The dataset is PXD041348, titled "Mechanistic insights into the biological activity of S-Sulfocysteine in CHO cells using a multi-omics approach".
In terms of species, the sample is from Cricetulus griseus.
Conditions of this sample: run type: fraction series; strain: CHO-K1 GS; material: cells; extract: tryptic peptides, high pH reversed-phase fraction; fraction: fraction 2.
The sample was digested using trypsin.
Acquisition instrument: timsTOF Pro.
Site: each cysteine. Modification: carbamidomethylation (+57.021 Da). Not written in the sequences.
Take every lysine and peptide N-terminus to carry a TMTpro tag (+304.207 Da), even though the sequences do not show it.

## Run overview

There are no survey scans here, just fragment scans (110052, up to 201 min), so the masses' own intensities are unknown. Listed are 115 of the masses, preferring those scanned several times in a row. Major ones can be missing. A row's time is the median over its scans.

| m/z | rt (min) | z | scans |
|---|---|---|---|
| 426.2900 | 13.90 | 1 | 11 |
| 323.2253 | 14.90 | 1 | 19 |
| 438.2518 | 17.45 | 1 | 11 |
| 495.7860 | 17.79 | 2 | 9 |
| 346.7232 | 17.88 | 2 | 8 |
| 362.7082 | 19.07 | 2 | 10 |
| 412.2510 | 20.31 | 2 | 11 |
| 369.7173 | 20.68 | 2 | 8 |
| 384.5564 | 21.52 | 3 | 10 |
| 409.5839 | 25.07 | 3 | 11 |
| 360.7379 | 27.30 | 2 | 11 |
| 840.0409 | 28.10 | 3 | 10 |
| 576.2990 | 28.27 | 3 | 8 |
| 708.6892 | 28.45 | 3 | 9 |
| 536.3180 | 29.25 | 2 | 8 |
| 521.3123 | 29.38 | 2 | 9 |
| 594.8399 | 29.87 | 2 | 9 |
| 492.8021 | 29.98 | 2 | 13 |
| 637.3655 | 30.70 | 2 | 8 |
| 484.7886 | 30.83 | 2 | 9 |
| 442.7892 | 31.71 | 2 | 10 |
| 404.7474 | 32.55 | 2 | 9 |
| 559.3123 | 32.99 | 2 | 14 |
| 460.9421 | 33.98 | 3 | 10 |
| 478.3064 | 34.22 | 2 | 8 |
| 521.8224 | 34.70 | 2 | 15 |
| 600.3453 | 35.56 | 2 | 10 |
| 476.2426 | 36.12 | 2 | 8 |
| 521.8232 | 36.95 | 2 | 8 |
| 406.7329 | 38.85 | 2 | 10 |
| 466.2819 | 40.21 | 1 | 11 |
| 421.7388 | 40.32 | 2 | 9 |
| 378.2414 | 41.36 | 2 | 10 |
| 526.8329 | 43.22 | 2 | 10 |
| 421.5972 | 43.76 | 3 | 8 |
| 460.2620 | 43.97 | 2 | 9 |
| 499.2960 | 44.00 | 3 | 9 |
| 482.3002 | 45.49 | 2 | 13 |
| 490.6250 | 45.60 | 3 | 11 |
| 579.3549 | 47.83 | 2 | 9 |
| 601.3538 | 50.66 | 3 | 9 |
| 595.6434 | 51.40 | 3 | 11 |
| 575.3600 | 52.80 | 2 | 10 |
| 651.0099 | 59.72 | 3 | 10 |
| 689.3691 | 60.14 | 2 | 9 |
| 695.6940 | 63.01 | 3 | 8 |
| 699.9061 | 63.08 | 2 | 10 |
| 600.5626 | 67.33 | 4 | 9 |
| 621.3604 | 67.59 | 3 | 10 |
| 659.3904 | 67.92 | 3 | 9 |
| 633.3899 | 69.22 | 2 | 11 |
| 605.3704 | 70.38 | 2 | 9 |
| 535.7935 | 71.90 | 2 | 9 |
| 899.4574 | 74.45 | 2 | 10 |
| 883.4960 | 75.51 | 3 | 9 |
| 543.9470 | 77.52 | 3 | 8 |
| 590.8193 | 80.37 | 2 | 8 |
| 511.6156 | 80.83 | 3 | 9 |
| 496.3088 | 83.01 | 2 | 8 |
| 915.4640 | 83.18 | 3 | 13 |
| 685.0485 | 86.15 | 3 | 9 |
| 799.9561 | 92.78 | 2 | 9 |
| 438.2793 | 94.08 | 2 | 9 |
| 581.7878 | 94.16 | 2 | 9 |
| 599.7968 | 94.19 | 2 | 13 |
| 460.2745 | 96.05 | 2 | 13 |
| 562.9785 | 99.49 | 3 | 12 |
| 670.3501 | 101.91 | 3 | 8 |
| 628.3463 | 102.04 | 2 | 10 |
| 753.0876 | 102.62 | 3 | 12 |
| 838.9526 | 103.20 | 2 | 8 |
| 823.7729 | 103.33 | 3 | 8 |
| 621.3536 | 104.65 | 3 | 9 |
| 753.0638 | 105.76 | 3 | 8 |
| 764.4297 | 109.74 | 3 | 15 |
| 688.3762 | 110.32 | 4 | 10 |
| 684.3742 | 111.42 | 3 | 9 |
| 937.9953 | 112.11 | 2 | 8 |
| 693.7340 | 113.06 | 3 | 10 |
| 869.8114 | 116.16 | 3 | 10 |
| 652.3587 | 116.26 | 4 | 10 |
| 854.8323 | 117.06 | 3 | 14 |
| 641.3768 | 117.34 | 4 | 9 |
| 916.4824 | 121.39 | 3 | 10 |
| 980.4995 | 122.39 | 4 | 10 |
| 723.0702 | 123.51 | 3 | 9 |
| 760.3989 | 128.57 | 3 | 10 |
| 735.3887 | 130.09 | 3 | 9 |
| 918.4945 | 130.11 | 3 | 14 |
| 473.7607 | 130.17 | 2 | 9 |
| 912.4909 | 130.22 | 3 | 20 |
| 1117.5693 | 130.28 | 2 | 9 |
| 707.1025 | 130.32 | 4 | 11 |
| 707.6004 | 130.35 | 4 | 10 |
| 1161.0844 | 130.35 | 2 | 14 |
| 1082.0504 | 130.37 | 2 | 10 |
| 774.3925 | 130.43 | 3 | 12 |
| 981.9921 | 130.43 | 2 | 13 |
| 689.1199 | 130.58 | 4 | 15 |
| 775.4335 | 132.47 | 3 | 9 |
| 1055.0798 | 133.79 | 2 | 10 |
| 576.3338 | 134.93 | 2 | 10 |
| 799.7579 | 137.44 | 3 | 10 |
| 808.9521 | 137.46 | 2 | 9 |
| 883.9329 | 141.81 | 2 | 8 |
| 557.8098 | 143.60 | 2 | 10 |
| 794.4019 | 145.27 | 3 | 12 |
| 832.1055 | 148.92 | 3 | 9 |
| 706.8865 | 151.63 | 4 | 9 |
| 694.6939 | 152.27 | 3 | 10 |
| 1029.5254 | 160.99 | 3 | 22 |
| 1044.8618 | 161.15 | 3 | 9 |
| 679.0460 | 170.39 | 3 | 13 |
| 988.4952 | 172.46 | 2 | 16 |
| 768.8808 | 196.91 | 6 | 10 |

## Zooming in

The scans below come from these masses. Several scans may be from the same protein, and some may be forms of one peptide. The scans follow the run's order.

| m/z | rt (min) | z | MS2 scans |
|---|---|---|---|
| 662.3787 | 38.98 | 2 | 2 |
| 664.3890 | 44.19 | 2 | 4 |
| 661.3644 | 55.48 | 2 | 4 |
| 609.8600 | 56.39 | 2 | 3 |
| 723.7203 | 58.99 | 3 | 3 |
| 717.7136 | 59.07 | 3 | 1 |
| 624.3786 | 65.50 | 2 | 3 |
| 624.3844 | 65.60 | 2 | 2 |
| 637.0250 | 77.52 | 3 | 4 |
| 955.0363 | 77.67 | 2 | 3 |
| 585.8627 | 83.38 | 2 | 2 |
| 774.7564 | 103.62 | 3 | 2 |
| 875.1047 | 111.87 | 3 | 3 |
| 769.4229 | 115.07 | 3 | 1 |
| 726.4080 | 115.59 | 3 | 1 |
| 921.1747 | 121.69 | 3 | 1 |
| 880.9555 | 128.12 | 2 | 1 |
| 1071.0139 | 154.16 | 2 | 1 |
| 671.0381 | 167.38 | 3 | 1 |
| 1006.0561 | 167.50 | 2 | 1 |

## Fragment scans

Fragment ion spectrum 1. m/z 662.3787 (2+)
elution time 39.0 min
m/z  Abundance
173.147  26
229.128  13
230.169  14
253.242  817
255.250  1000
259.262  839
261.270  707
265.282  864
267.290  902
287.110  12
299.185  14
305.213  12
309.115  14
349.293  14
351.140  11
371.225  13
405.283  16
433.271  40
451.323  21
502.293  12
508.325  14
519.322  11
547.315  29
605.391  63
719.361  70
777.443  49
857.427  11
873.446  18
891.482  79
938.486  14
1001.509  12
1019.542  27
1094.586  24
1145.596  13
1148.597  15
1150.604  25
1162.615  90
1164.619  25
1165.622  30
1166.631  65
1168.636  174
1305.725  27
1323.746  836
Annotation:
451.323 y1+ +K
605.391 y3+ +PG
777.443 y5+ +DG
891.482 y6+ +N
433.271 b1+ +Q
547.315 b2+ +N
719.361 b4+ +DG
873.446 b6+ +PG
405.283 a1+
519.322 a2+
1323.746 parent+
305.213 cleaved tag
Assignment: QNDGPGK
Confidence in the match: 0.90
Next best: nothing close

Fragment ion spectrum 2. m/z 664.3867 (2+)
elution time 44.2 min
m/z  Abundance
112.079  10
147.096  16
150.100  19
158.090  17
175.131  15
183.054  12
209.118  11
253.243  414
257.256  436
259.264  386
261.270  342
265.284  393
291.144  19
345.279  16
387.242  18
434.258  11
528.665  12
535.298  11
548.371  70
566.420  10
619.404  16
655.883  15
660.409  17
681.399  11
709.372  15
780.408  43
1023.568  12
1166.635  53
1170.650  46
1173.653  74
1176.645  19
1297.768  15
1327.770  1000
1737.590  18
Annotation:
548.371 y2+ +PK
619.404 y3+ +A
434.258 b1+ +E
535.298 b2+ +T
709.372 b4+ +SS
780.408 b5+ +A
655.883 parent-NH3++
1327.770 parent+
Assignment: ETSSAPK
Confidence in the match: 0.90
Next best: nothing close

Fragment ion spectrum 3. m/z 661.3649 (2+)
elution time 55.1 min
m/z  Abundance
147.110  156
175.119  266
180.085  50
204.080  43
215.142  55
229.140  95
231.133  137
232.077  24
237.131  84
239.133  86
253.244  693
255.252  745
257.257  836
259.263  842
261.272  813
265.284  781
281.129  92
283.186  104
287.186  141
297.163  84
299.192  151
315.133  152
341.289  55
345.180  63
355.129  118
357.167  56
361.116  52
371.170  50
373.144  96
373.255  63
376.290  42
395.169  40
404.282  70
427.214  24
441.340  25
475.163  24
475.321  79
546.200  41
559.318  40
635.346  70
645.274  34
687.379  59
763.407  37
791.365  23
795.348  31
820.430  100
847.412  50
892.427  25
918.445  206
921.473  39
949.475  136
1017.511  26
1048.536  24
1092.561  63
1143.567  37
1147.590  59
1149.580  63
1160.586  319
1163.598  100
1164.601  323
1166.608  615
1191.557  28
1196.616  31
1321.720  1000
Annotation:
175.119 y1+ +R
373.255 y3+ +VV
559.318 y5+ +GE
687.379 y6+ +Q
847.412 y7+ +C
918.445 y8+ +A
404.282 b1+ +V
475.321 b2+ +A
635.346 b3+ +C
763.407 b4+ +Q
820.430 b5+ +G
949.475 b6+ +E
1048.536 b7+ +V
376.290 a1+
921.473 a6+
1321.720 parent+
Assignment: VACQGEVVR
Confidence in the match: 0.90
Next best: nothing close

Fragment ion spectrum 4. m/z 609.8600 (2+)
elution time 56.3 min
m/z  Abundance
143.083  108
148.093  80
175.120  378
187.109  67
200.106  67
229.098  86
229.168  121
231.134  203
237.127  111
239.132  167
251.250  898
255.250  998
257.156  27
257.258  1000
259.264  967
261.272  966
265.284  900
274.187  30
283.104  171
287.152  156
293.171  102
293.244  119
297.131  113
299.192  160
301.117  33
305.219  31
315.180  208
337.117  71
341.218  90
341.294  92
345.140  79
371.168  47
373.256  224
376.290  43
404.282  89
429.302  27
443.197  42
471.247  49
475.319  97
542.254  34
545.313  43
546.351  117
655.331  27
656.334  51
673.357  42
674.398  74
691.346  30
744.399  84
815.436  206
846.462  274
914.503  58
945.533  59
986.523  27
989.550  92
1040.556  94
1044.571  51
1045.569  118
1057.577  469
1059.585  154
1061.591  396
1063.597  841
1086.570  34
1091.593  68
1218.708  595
Annotation:
175.120 y1+ +R
274.187 y2+ +V
373.256 y3+ +V
673.357 y6+ +QGD
744.399 y7+ +A
815.436 y8+ +A
404.282 b1+ +V
475.319 b2+ +A
546.351 b3+ +A
846.462 b6+ +QGD
945.533 b7+ +V
656.334 y6-NH3+
376.290 a1+
1218.708 parent+
Assignment: VAAQGDVVR
Confidence in the match: 0.90
Next best: nothing close

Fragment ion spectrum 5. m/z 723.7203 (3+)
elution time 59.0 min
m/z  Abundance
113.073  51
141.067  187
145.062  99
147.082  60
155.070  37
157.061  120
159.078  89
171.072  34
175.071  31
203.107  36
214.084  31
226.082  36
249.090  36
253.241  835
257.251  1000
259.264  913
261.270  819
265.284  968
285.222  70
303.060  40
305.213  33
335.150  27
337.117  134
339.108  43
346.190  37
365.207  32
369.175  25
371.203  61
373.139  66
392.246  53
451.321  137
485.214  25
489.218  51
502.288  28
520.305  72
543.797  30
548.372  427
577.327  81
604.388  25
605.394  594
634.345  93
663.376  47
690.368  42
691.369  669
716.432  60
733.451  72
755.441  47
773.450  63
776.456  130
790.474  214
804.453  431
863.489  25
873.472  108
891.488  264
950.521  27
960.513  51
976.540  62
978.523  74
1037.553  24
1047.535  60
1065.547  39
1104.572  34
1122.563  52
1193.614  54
Annotation:
451.321 y1+ +K
548.372 y2+ +P
605.394 y3+ +G
733.451 y4+ +Q
790.474 y5+ +G
976.540 y7+ +GE
392.246 b1+ +S
520.305 b2+ +Q
577.327 b3+ +G
634.345 b4+ +G
691.369 b5+ +G
804.453 b6+ +L
891.488 b7+ +S
978.523 b8+ +S
1065.547 b9+ +S
1122.563 b10+ +G
1193.614 b11+ +A
716.432 y4-NH3+
773.450 y5-NH3+
543.797 y9-H2O++
502.288 b2-H2O+
873.472 b7-H2O+
960.513 b8-H2O+
1047.535 b9-H2O+
1104.572 b10-H2O+
663.376 a5+
776.456 a6+
863.489 a7+
950.521 a8+
1037.553 a9+
305.213 cleaved tag
Assignment: SQGGGLSSSGAGEGQGPK
Confidence in the match: 0.99
Next best: nothing close

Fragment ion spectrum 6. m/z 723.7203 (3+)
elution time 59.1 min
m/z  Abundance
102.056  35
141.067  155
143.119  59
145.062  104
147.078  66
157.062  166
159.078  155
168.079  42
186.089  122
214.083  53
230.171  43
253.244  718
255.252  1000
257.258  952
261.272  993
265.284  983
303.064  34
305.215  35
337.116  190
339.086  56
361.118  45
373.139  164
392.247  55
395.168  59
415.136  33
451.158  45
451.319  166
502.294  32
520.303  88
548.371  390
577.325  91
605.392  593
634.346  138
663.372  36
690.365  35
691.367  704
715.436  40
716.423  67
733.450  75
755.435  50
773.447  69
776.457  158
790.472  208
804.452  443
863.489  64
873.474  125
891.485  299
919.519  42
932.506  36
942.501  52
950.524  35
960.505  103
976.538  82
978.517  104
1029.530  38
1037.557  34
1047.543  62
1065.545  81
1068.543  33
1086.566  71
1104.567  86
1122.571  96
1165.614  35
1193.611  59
The same precursor as scan 5 and at about the same time. Recurring here: scan 5's b10+, b11+, y1+, y2+, y3+, y4+, y5+ and y7+.
Annotation:
451.319 y1+ +K
548.371 y2+ +P
605.392 y3+ +G
733.450 y4+ +Q
790.472 y5+ +G
919.519 y6+ +E
976.538 y7+ +G
392.247 b1+ +S
520.303 b2+ +Q
577.325 b3+ +G
634.346 b4+ +G
691.367 b5+ +G
804.452 b6+ +L
891.485 b7+ +S
978.517 b8+ +S
1065.545 b9+ +S
1122.571 b10+ +G
1193.611 b11+ +A
715.436 y4-H2O+
716.423 y4-NH3+
773.447 y5-NH3+
502.294 b2-H2O+
873.474 b7-H2O+
960.505 b8-H2O+
1047.543 b9-H2O+
1104.567 b10-H2O+
663.372 a5+
776.457 a6+
863.489 a7+
950.524 a8+
1037.557 a9+
1165.614 a11+
102.056 E immonium
305.215 cleaved tag
Assignment: SQGGGLSSSGAGEGQGPK
Confidence in the match: 0.99
Next best: nothing close

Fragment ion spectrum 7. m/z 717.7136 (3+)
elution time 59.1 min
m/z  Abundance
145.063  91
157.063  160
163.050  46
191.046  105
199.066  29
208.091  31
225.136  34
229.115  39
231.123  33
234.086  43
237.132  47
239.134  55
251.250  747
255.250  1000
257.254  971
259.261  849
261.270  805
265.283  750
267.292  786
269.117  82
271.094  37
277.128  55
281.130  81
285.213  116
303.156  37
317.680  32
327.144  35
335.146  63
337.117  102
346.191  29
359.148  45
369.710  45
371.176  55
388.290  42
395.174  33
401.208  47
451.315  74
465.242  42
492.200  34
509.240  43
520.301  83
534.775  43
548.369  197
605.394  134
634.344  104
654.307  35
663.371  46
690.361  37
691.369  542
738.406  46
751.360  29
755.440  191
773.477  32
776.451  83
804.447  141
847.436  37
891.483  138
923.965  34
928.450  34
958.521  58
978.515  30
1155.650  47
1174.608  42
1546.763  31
Compared with scan 5, the neutral mass is about 18.02 Da lighter. The peaks in common include that scan's b4+, b5+, b6+, b7+, b8+, y1+, y2+ and y3+. Shifted by that mass: scan 5's y7+ to 958.521.
Annotation:
451.315 y1+ +K
548.369 y2+ +P
605.394 y3+ +G
958.521 y7+
520.301 b2+ +SQ
634.344 b4+ +GG
691.369 b5+ +G
804.447 b6+ +L
891.483 b7+ +S
978.515 b8+ +S
1546.763 b15+
663.371 a5+
776.451 a6+
Assignment: SQGGGLSSSGAGE(-18.01)GQGPK
Confidence in the match: 0.65
Next best: SQGGGLSSS(-18.01)GAGEGQGPK [0.15]

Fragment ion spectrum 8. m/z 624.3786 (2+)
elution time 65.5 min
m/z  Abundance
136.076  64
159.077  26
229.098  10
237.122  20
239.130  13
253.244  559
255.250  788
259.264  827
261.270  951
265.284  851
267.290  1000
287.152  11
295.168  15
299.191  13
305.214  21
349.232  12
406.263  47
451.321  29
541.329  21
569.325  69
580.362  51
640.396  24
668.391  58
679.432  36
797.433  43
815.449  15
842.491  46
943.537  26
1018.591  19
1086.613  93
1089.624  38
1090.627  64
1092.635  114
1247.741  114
Annotation:
305.214 cleaved tag
Assignment: IAAQGEVVR picked at isotope +1
Confidence in the match: 0.60
Next best: nothing close

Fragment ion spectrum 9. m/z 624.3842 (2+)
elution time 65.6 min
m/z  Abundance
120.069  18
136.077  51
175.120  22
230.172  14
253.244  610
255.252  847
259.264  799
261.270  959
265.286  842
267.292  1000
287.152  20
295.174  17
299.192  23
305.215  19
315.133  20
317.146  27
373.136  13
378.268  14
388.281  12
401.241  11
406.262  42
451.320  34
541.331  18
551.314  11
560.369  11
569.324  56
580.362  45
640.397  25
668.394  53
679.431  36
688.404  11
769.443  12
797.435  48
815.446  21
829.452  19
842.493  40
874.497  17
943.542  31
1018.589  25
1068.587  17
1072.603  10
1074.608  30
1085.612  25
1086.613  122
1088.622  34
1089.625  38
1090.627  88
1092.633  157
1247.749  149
Annotation: -
Assignment: unknown

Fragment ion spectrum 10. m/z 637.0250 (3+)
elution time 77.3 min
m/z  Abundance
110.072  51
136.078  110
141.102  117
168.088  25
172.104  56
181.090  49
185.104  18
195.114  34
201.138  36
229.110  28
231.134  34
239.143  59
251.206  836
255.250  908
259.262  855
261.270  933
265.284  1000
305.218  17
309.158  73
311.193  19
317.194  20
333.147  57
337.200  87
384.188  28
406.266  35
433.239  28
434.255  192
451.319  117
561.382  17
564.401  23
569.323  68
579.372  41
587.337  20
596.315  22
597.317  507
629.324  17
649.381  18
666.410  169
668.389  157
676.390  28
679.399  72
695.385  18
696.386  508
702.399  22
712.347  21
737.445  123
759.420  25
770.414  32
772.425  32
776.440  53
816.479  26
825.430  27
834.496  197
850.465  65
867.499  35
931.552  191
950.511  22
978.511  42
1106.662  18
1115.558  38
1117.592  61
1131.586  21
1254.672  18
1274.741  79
Annotation:
451.319 y1+ +K
579.372 y2+ +Q
666.410 y3+ +S
737.445 y4+ +A
834.496 y5+ +P
931.552 y6+ +P
434.255 b1+ +E
597.317 b2+ +Y
696.386 b3+ +V
850.465 b5+ +PG
978.511 b6+ +Q
649.381 y3-NH3+
816.479 y5-H2O+
406.266 a1+
569.323 a2+
668.389 a3+
384.188 internal PASQ
136.078 Y immonium
Assignment: EYVPGQPPASQK
Confidence in the match: 0.99
Next best: nothing close

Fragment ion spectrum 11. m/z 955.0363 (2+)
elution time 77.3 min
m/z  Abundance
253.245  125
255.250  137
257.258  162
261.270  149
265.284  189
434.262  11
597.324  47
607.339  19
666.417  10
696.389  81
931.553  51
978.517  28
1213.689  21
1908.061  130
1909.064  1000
Same neutral mass as scan 10, in a different charge state and at about the same time. The peaks in common include that scan's b1+, b2+, b3+, b6+, y3+ and y6+.
Annotation:
666.417 y3+ +SQK
931.553 y6+ +PPA
1213.689 y9+ +PGQ
607.339 y9++
434.262 b1+ +E
597.324 b2+ +Y
696.389 b3+ +V
978.517 b6+ +PGQ
1909.064 parent+
Assignment: EYVPGQPPASQK
Confidence in the match: 0.90
Next best: nothing close

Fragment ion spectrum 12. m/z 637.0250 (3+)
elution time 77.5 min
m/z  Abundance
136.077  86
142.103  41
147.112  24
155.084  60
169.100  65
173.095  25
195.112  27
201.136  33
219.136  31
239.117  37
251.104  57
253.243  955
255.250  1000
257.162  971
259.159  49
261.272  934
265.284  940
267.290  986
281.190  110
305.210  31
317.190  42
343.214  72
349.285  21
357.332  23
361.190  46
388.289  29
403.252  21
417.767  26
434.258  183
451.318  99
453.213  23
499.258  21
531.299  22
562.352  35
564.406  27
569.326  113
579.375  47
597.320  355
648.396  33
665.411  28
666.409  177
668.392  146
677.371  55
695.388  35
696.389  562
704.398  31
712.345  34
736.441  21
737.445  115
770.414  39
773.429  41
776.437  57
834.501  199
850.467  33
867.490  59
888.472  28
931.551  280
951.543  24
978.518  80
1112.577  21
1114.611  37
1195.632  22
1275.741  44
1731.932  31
The same precursor as scan 10 and at about the same time. Recurring here: that scan's b5+, b6+, y1+, y2+, y3+, y4+, y5+ and y6+.
Annotation:
451.318 y1+ +K
579.375 y2+ +Q
666.409 y3+ +S
737.445 y4+ +A
834.501 y5+ +P
931.551 y6+ +P
434.258 b1+ +E
597.320 b2+ +Y
696.389 b3+ +V
850.467 b5+ +PG
978.518 b6+ +Q
562.352 y2-NH3+
648.396 y3-H2O+
569.326 a2+
668.392 a3+
136.077 Y immonium
Assignment: EYVPGQPPASQK
Confidence in the match: 0.99
Next best: nothing close

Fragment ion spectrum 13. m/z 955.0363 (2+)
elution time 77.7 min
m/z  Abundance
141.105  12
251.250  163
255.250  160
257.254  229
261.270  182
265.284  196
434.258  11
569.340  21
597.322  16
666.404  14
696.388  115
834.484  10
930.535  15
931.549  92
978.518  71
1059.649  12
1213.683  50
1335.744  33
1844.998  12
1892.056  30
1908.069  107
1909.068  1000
Same precursor as scan 11 and at about the same time. Shared peaks include that scan's b1+, b2+, b3+, b6+, y3+, y6+ and y9+.
Annotation:
666.404 y3+ +SQK
834.484 y5+ +PA
931.549 y6+ +P
1213.683 y9+ +PGQ
434.258 b1+ +E
597.322 b2+ +Y
696.388 b3+ +V
978.518 b6+ +PGQ
1909.068 parent+
Assignment: EYVPGQPPASQK
Confidence in the match: 0.90
Next best: nothing close

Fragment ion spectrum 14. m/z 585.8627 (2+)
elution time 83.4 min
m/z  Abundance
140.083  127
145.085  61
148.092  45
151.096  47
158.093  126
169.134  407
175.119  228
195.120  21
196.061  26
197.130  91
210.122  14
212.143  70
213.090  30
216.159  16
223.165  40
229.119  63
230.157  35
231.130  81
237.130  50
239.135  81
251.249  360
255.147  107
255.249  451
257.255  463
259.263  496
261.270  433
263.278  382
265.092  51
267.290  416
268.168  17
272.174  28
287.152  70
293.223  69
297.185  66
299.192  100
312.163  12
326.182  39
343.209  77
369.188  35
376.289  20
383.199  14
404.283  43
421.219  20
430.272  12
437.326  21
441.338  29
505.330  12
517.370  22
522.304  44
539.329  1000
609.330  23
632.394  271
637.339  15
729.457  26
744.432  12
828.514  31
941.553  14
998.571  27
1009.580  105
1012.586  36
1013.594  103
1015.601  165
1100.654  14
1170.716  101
Annotation:
175.119 y1+ +R
272.174 y2+ +P
343.209 y3+ +A
539.329 y5+ +PV
404.283 b1+ +V
517.370 b2+ +I
632.394 b3+ +D
828.514 b5+ +PV
158.093 y1-NH3+
255.147 y2-NH3+
326.182 y3-NH3+
522.304 y5-NH3+
376.289 a1+
1170.716 parent+
268.168 internal PVA
Assignment: VIDPVAPR
Confidence in the match: 0.99
Next best: nothing close

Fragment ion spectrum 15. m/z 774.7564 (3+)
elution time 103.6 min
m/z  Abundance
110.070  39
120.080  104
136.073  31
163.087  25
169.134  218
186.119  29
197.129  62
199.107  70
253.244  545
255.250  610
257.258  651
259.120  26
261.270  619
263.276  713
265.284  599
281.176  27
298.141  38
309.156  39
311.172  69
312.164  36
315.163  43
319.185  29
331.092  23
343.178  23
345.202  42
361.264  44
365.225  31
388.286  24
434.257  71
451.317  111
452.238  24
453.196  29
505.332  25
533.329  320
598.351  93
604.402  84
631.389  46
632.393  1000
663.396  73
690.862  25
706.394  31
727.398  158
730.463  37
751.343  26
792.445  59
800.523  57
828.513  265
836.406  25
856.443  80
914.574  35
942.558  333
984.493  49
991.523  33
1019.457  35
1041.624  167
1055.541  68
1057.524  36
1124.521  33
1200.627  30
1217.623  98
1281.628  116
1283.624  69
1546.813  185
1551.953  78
Annotation:
451.317 y1+ +K
598.351 y2+ +M(+15.99)
727.398 y3+ +E
856.443 y4+ +E
984.493 y5+ +Q
1055.541 y6+ +A
1281.628 y8+ +PE
690.862 y9++ +V
434.257 b1+ +E
533.329 b2+ +V
632.393 b3+ +V
828.513 b5+ +PV
942.558 b6+ +N
1041.624 b7+ +V
663.396 y3-CH4SO+
792.445 y4-CH4SO+
505.332 a2+
604.402 a3+
800.523 a5+
298.141 internal PEA
311.172 internal PVN
Assignment: EVVPVNVPEAQEEM(+15.99)K
Confidence in the match: 0.99
Next best: nothing close

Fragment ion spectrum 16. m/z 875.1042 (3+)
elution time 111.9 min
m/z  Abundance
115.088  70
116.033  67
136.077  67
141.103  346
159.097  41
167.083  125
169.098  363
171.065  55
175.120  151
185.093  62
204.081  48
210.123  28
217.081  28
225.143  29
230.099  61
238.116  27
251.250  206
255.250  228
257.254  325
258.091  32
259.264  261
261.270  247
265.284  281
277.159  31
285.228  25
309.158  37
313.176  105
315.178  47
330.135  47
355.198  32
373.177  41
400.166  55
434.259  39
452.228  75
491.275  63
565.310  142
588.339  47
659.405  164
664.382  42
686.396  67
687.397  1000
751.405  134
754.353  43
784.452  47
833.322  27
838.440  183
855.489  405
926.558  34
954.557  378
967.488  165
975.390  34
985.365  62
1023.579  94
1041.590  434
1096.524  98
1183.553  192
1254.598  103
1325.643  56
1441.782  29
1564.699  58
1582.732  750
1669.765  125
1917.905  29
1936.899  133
Annotation:
175.120 y1+ +R
452.228 y3+ +YN
565.310 y4+ +L
664.382 y5+ +V
751.405 y6+ +S
838.440 y7+ +S
967.488 y8+ +E
1096.524 y9+ +E
1183.553 y10+ +S
1254.598 y11+ +A
1325.643 y12+ +A
1582.732 y14+ +PC
1669.765 y15+ +S
1936.899 y18+ +PAV
434.259 b1+ +E
491.275 b2+ +G
588.339 b3+ +P
687.397 b4+ +V
784.452 b5+ +P
855.489 b6+ +A
954.557 b7+ +V
1041.590 b8+ +S
1564.699 y14-H2O+
1023.579 b8-H2O+
659.405 a4+
926.558 a7+
141.103 internal PA-CO
167.083 internal SP-H2O
169.098 internal PA
185.093 internal SP
217.081 internal SE
258.091 internal PC
355.198 internal PAVS
400.166 internal PCAA
136.077 Y immonium
Assignment: EGPVPAVSPCAASEESSVLYNR
Confidence in the match: 0.99
Next best: nothing close

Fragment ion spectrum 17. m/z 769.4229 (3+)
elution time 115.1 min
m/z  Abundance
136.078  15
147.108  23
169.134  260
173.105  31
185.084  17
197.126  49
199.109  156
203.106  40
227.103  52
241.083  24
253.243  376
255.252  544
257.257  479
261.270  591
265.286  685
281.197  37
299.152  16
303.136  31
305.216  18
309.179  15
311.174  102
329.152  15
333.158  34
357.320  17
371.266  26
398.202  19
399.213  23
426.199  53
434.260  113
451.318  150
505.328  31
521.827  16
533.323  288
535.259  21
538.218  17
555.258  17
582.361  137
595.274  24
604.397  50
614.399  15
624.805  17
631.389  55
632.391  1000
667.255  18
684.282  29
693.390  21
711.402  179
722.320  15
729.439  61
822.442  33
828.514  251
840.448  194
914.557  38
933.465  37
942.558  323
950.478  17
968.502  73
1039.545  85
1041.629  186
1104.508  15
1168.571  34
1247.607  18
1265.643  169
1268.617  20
Relative to scan 15, this peptide measures about 16.00 Da lighter. The peaks in common include that scan's b1+, b2+, b3+, b5+, b6+, b7+ and y1+. Shifted by that mass: scan 15's y2+ to 582.361, y3+ to 711.402, y4+ to 840.448, y5+ to 968.502, y6+ to 1039.545.
Annotation:
451.318 y1+ +K
582.361 y2+ +M
711.402 y3+ +E
840.448 y4+ +E
968.502 y5+ +Q
1039.545 y6+ +A
1168.571 y7+ +E
1265.643 y8+ +P
434.260 b1+ +E
533.323 b2+ +V
632.391 b3+ +V
729.439 b4+ +P
828.514 b5+ +V
942.558 b6+ +N
1041.629 b7+ +V
693.390 y3-H2O+
822.442 y4-H2O+
950.478 y5-H2O+
1247.607 y8-H2O+
624.805 y8-NH3++
505.328 a2+
604.397 a3+
914.557 a6+
199.109 internal PE-CO
227.103 internal PE
426.199 internal PEAQ
684.282 internal PEAQEE
305.216 cleaved tag
Assignment: EVVPVNVPEAQEEMK
Confidence in the match: 0.99
Next best: nothing close

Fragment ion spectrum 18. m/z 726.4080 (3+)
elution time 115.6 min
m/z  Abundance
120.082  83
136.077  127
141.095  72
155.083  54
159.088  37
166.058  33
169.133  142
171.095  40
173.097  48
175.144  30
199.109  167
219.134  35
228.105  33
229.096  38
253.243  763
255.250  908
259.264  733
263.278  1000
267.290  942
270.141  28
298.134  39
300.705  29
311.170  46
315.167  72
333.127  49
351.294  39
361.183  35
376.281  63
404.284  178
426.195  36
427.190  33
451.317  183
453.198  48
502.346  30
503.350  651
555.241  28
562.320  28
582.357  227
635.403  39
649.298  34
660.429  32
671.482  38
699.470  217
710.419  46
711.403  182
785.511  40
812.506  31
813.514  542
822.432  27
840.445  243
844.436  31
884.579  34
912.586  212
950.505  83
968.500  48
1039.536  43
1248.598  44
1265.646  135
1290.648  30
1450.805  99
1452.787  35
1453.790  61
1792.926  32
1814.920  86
Compared with scan 17, the neutral mass is about 129.04 Da lighter. Shared peaks include that scan's y1+, y2+, y3+, y4+, y5+, y6+ and y8+. Shifted by that mass: scan 17's b2+ to 404.284 (b1+ here), b3+ to 503.350 (b2+ here), b5+ to 699.470 (b4+ here), b6+ to 813.514 (b5+ here), b7+ to 912.586 (b6+ here).
Annotation:
451.317 y1+ +K
582.357 y2+ +M
711.403 y3+ +E
840.445 y4+ +E
968.500 y5+ +Q
1039.536 y6+ +A
1265.646 y8+ +PE
404.284 b1+ +V
503.350 b2+ +V
699.470 b4+ +PV
813.514 b5+ +N
912.586 b6+ +V
822.432 y4-H2O+
950.505 y5-H2O+
1248.598 y8-NH3+
376.281 a1+
311.170 internal PVN
426.195 internal PEAQ
555.241 internal PEAQE
Assignment: VVPVNVPEAQEEMK
Confidence in the match: 0.99
Next best: nothing close

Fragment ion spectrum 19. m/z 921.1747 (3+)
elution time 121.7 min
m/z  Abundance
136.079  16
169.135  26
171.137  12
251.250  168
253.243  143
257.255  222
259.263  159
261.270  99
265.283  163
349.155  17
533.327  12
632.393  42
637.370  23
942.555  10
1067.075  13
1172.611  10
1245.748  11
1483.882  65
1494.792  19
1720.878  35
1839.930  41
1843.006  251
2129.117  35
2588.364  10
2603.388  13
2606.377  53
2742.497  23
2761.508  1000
Compared with scan 17, this peptide measures about 455.26 Da heavier. The peaks in common include that scan's b2+, b3+ and b6+. Shifted by that mass: scan 17's y6+ to 1494.792 (y10+ here), y8+ to 1720.878 (y12+ here).
Annotation:
1494.792 y10+
1720.878 y12+ +PE
533.327 b2+ +EV
632.393 b3+ +V
942.555 b6+ +PVN
2761.508 parent+
Assignment: EVVPVNVPEAQEEMKEVAR
Confidence in the match: 0.90
Next best: nothing close

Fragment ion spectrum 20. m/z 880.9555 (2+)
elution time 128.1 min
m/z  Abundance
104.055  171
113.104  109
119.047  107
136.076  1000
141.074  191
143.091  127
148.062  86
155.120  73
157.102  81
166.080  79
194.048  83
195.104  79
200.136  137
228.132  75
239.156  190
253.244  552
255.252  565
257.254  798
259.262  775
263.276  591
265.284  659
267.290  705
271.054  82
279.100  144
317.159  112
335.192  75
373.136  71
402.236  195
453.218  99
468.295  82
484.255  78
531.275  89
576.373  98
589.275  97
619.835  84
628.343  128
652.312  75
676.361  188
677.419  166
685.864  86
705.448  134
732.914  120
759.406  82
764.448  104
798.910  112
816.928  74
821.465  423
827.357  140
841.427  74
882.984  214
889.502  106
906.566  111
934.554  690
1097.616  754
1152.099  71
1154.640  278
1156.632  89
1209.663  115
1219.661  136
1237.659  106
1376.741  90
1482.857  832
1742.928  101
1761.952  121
Annotation:
148.062 y1+ +E
279.100 y2+ +M
827.357 y7+
576.373 b3+ +VAT
677.419 b4+ +T
764.448 b5+ +S
821.465 b6+ +G
934.554 b7+ +L
1097.616 b8+ +Y
1154.640 b9+ +G
589.275 y5-H2O+
1237.659 b10-H2O+
104.055 M immonium
136.076 Y immonium
Assignment: VATTSGLYGTNLME
Confidence in the match: 0.99
Next best: nothing close

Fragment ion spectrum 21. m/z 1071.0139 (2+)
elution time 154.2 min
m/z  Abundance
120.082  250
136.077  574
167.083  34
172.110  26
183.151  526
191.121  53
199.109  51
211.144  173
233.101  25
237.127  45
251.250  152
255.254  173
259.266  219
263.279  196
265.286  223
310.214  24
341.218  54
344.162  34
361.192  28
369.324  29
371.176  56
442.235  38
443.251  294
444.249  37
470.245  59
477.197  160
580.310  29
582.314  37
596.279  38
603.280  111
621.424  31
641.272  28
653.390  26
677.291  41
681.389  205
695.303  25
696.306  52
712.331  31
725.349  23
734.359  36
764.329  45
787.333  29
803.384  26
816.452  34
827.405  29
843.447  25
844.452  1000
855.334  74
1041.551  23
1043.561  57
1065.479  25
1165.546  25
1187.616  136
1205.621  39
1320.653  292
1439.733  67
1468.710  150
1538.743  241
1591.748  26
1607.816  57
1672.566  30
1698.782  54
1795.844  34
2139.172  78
Annotation:
443.251 y4+
603.280 y5+ +C
582.314 b2+ +YN
681.389 b3+ +V
844.452 b4+ +Y
1205.621 b7+ +PTY
1320.653 b8+ +D
1538.743 b10+ +FA
1698.782 b11+ +C
1795.844 b12+ +P
803.384 y7-H2O+
1187.616 b7-H2O+
653.390 a3+
183.151 internal PI-CO
199.109 internal PT
211.144 internal PI
310.214 internal PIV
371.176 internal CPI
470.245 internal CPIV
477.197 internal PTYD
695.303 internal PTYDFA
120.082 F immonium
136.077 Y immonium
Assignment: YNVYPTYDFACPIVD
Confidence in the match: 0.99
Next best: nothing close

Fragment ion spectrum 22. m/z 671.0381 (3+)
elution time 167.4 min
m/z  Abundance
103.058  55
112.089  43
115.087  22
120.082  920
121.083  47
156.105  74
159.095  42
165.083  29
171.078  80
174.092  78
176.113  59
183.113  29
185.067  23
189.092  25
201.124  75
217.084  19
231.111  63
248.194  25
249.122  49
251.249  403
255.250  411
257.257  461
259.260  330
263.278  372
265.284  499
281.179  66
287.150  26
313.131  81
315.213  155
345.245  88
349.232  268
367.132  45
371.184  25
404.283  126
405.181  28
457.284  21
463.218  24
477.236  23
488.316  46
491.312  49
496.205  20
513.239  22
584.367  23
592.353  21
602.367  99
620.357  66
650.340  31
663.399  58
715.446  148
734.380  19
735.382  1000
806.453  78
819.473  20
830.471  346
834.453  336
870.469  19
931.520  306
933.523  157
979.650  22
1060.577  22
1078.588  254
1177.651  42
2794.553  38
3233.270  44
Annotation:
488.316 y4+
602.367 y5+ +N
715.446 y6+ +I
830.471 y7+ +D
931.520 y8+ +T
1078.588 y9+ +F
1177.651 y10+ +V
404.283 b1+ +V
491.312 b2+ +S
620.357 b3+ +E
735.382 b4+ +D
834.453 b5+ +V
933.523 b6+ +V
1060.577 y9-H2O+
806.453 a5+
183.113 internal SI-H2O
201.124 internal SI
217.084 internal SE
231.111 internal FT-H2O
249.122 internal FT
463.218 internal VFTD
477.236 internal FTDI
120.082 F immonium
Assignment: VSEDVVFTDINSILR
Confidence in the match: 0.99
Next best: nothing close

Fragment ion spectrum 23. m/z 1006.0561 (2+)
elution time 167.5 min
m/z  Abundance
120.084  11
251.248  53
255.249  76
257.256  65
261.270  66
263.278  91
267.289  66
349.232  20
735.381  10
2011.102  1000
Annotation:
735.381 b4+
2011.102 parent+
Assignment: VSEDVVFTDINSILR
Confidence in the match: 0.60
Next best: nothing close

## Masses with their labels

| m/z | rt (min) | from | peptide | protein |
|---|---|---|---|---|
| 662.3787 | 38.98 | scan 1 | QNDGPGK | EPRS1 |
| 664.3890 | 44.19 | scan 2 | ETSSAPK | EPRS1 |
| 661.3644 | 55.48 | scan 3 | VACQGEVVR | EPRS1 |
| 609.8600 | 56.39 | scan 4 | VAAQGDVVR | EPRS1 |
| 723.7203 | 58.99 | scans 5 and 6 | SQGGGLSSSGAGEGQGPK | EPRS1 |
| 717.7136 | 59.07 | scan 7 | SQGGGLSSSGAGE(-18.01)GQGPK (uncertain) | EPRS1, if the peptide is right |
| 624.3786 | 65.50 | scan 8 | IAAQGEVVR picked at isotope +1 (uncertain) | EPRS1, if the peptide is right |
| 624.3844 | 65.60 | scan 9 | not assigned | - |
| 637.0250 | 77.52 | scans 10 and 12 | EYVPGQPPASQK | EPRS1 |
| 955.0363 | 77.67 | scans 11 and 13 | EYVPGQPPASQK | EPRS1 |
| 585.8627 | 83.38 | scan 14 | VIDPVAPR | EPRS1 |
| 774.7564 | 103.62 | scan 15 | EVVPVNVPEAQEEM(+15.99)K | EPRS1 |
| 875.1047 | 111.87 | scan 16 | EGPVPAVSPCAASEESSVLYNR | EPRS1 |
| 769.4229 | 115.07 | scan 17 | EVVPVNVPEAQEEMK | EPRS1 |
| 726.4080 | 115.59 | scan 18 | VVPVNVPEAQEEMK | EPRS1 |
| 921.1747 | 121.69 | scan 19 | EVVPVNVPEAQEEMKEVAR | EPRS1 |
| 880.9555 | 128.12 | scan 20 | VATTSGLYGTNLME | EPRS1 |
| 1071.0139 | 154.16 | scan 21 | YNVYPTYDFACPIVD | EPRS1 |
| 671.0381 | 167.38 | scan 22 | VSEDVVFTDINSILR | EPRS1 |
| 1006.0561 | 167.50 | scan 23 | VSEDVVFTDINSILR (uncertain) | EPRS1, if the peptide is right |

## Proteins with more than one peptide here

- Scans 1, 2, 3, 4, 5, 6, 10, 11, 12, 13, 14, 15, 16, 17, 18, 19, 20, 21 and 22: 14 peptides of Bifunctional glutamate/proline--tRNA ligase (EPRS1, Q7SIA2). These scans cover residues 42-56, 61-74, 371-385, 499-506, 514-532, 727-764, 870-881, 907-915, 980-986 and 991-1008 of its 1511 residues. Scans 7, 8 and 23 may belong here too.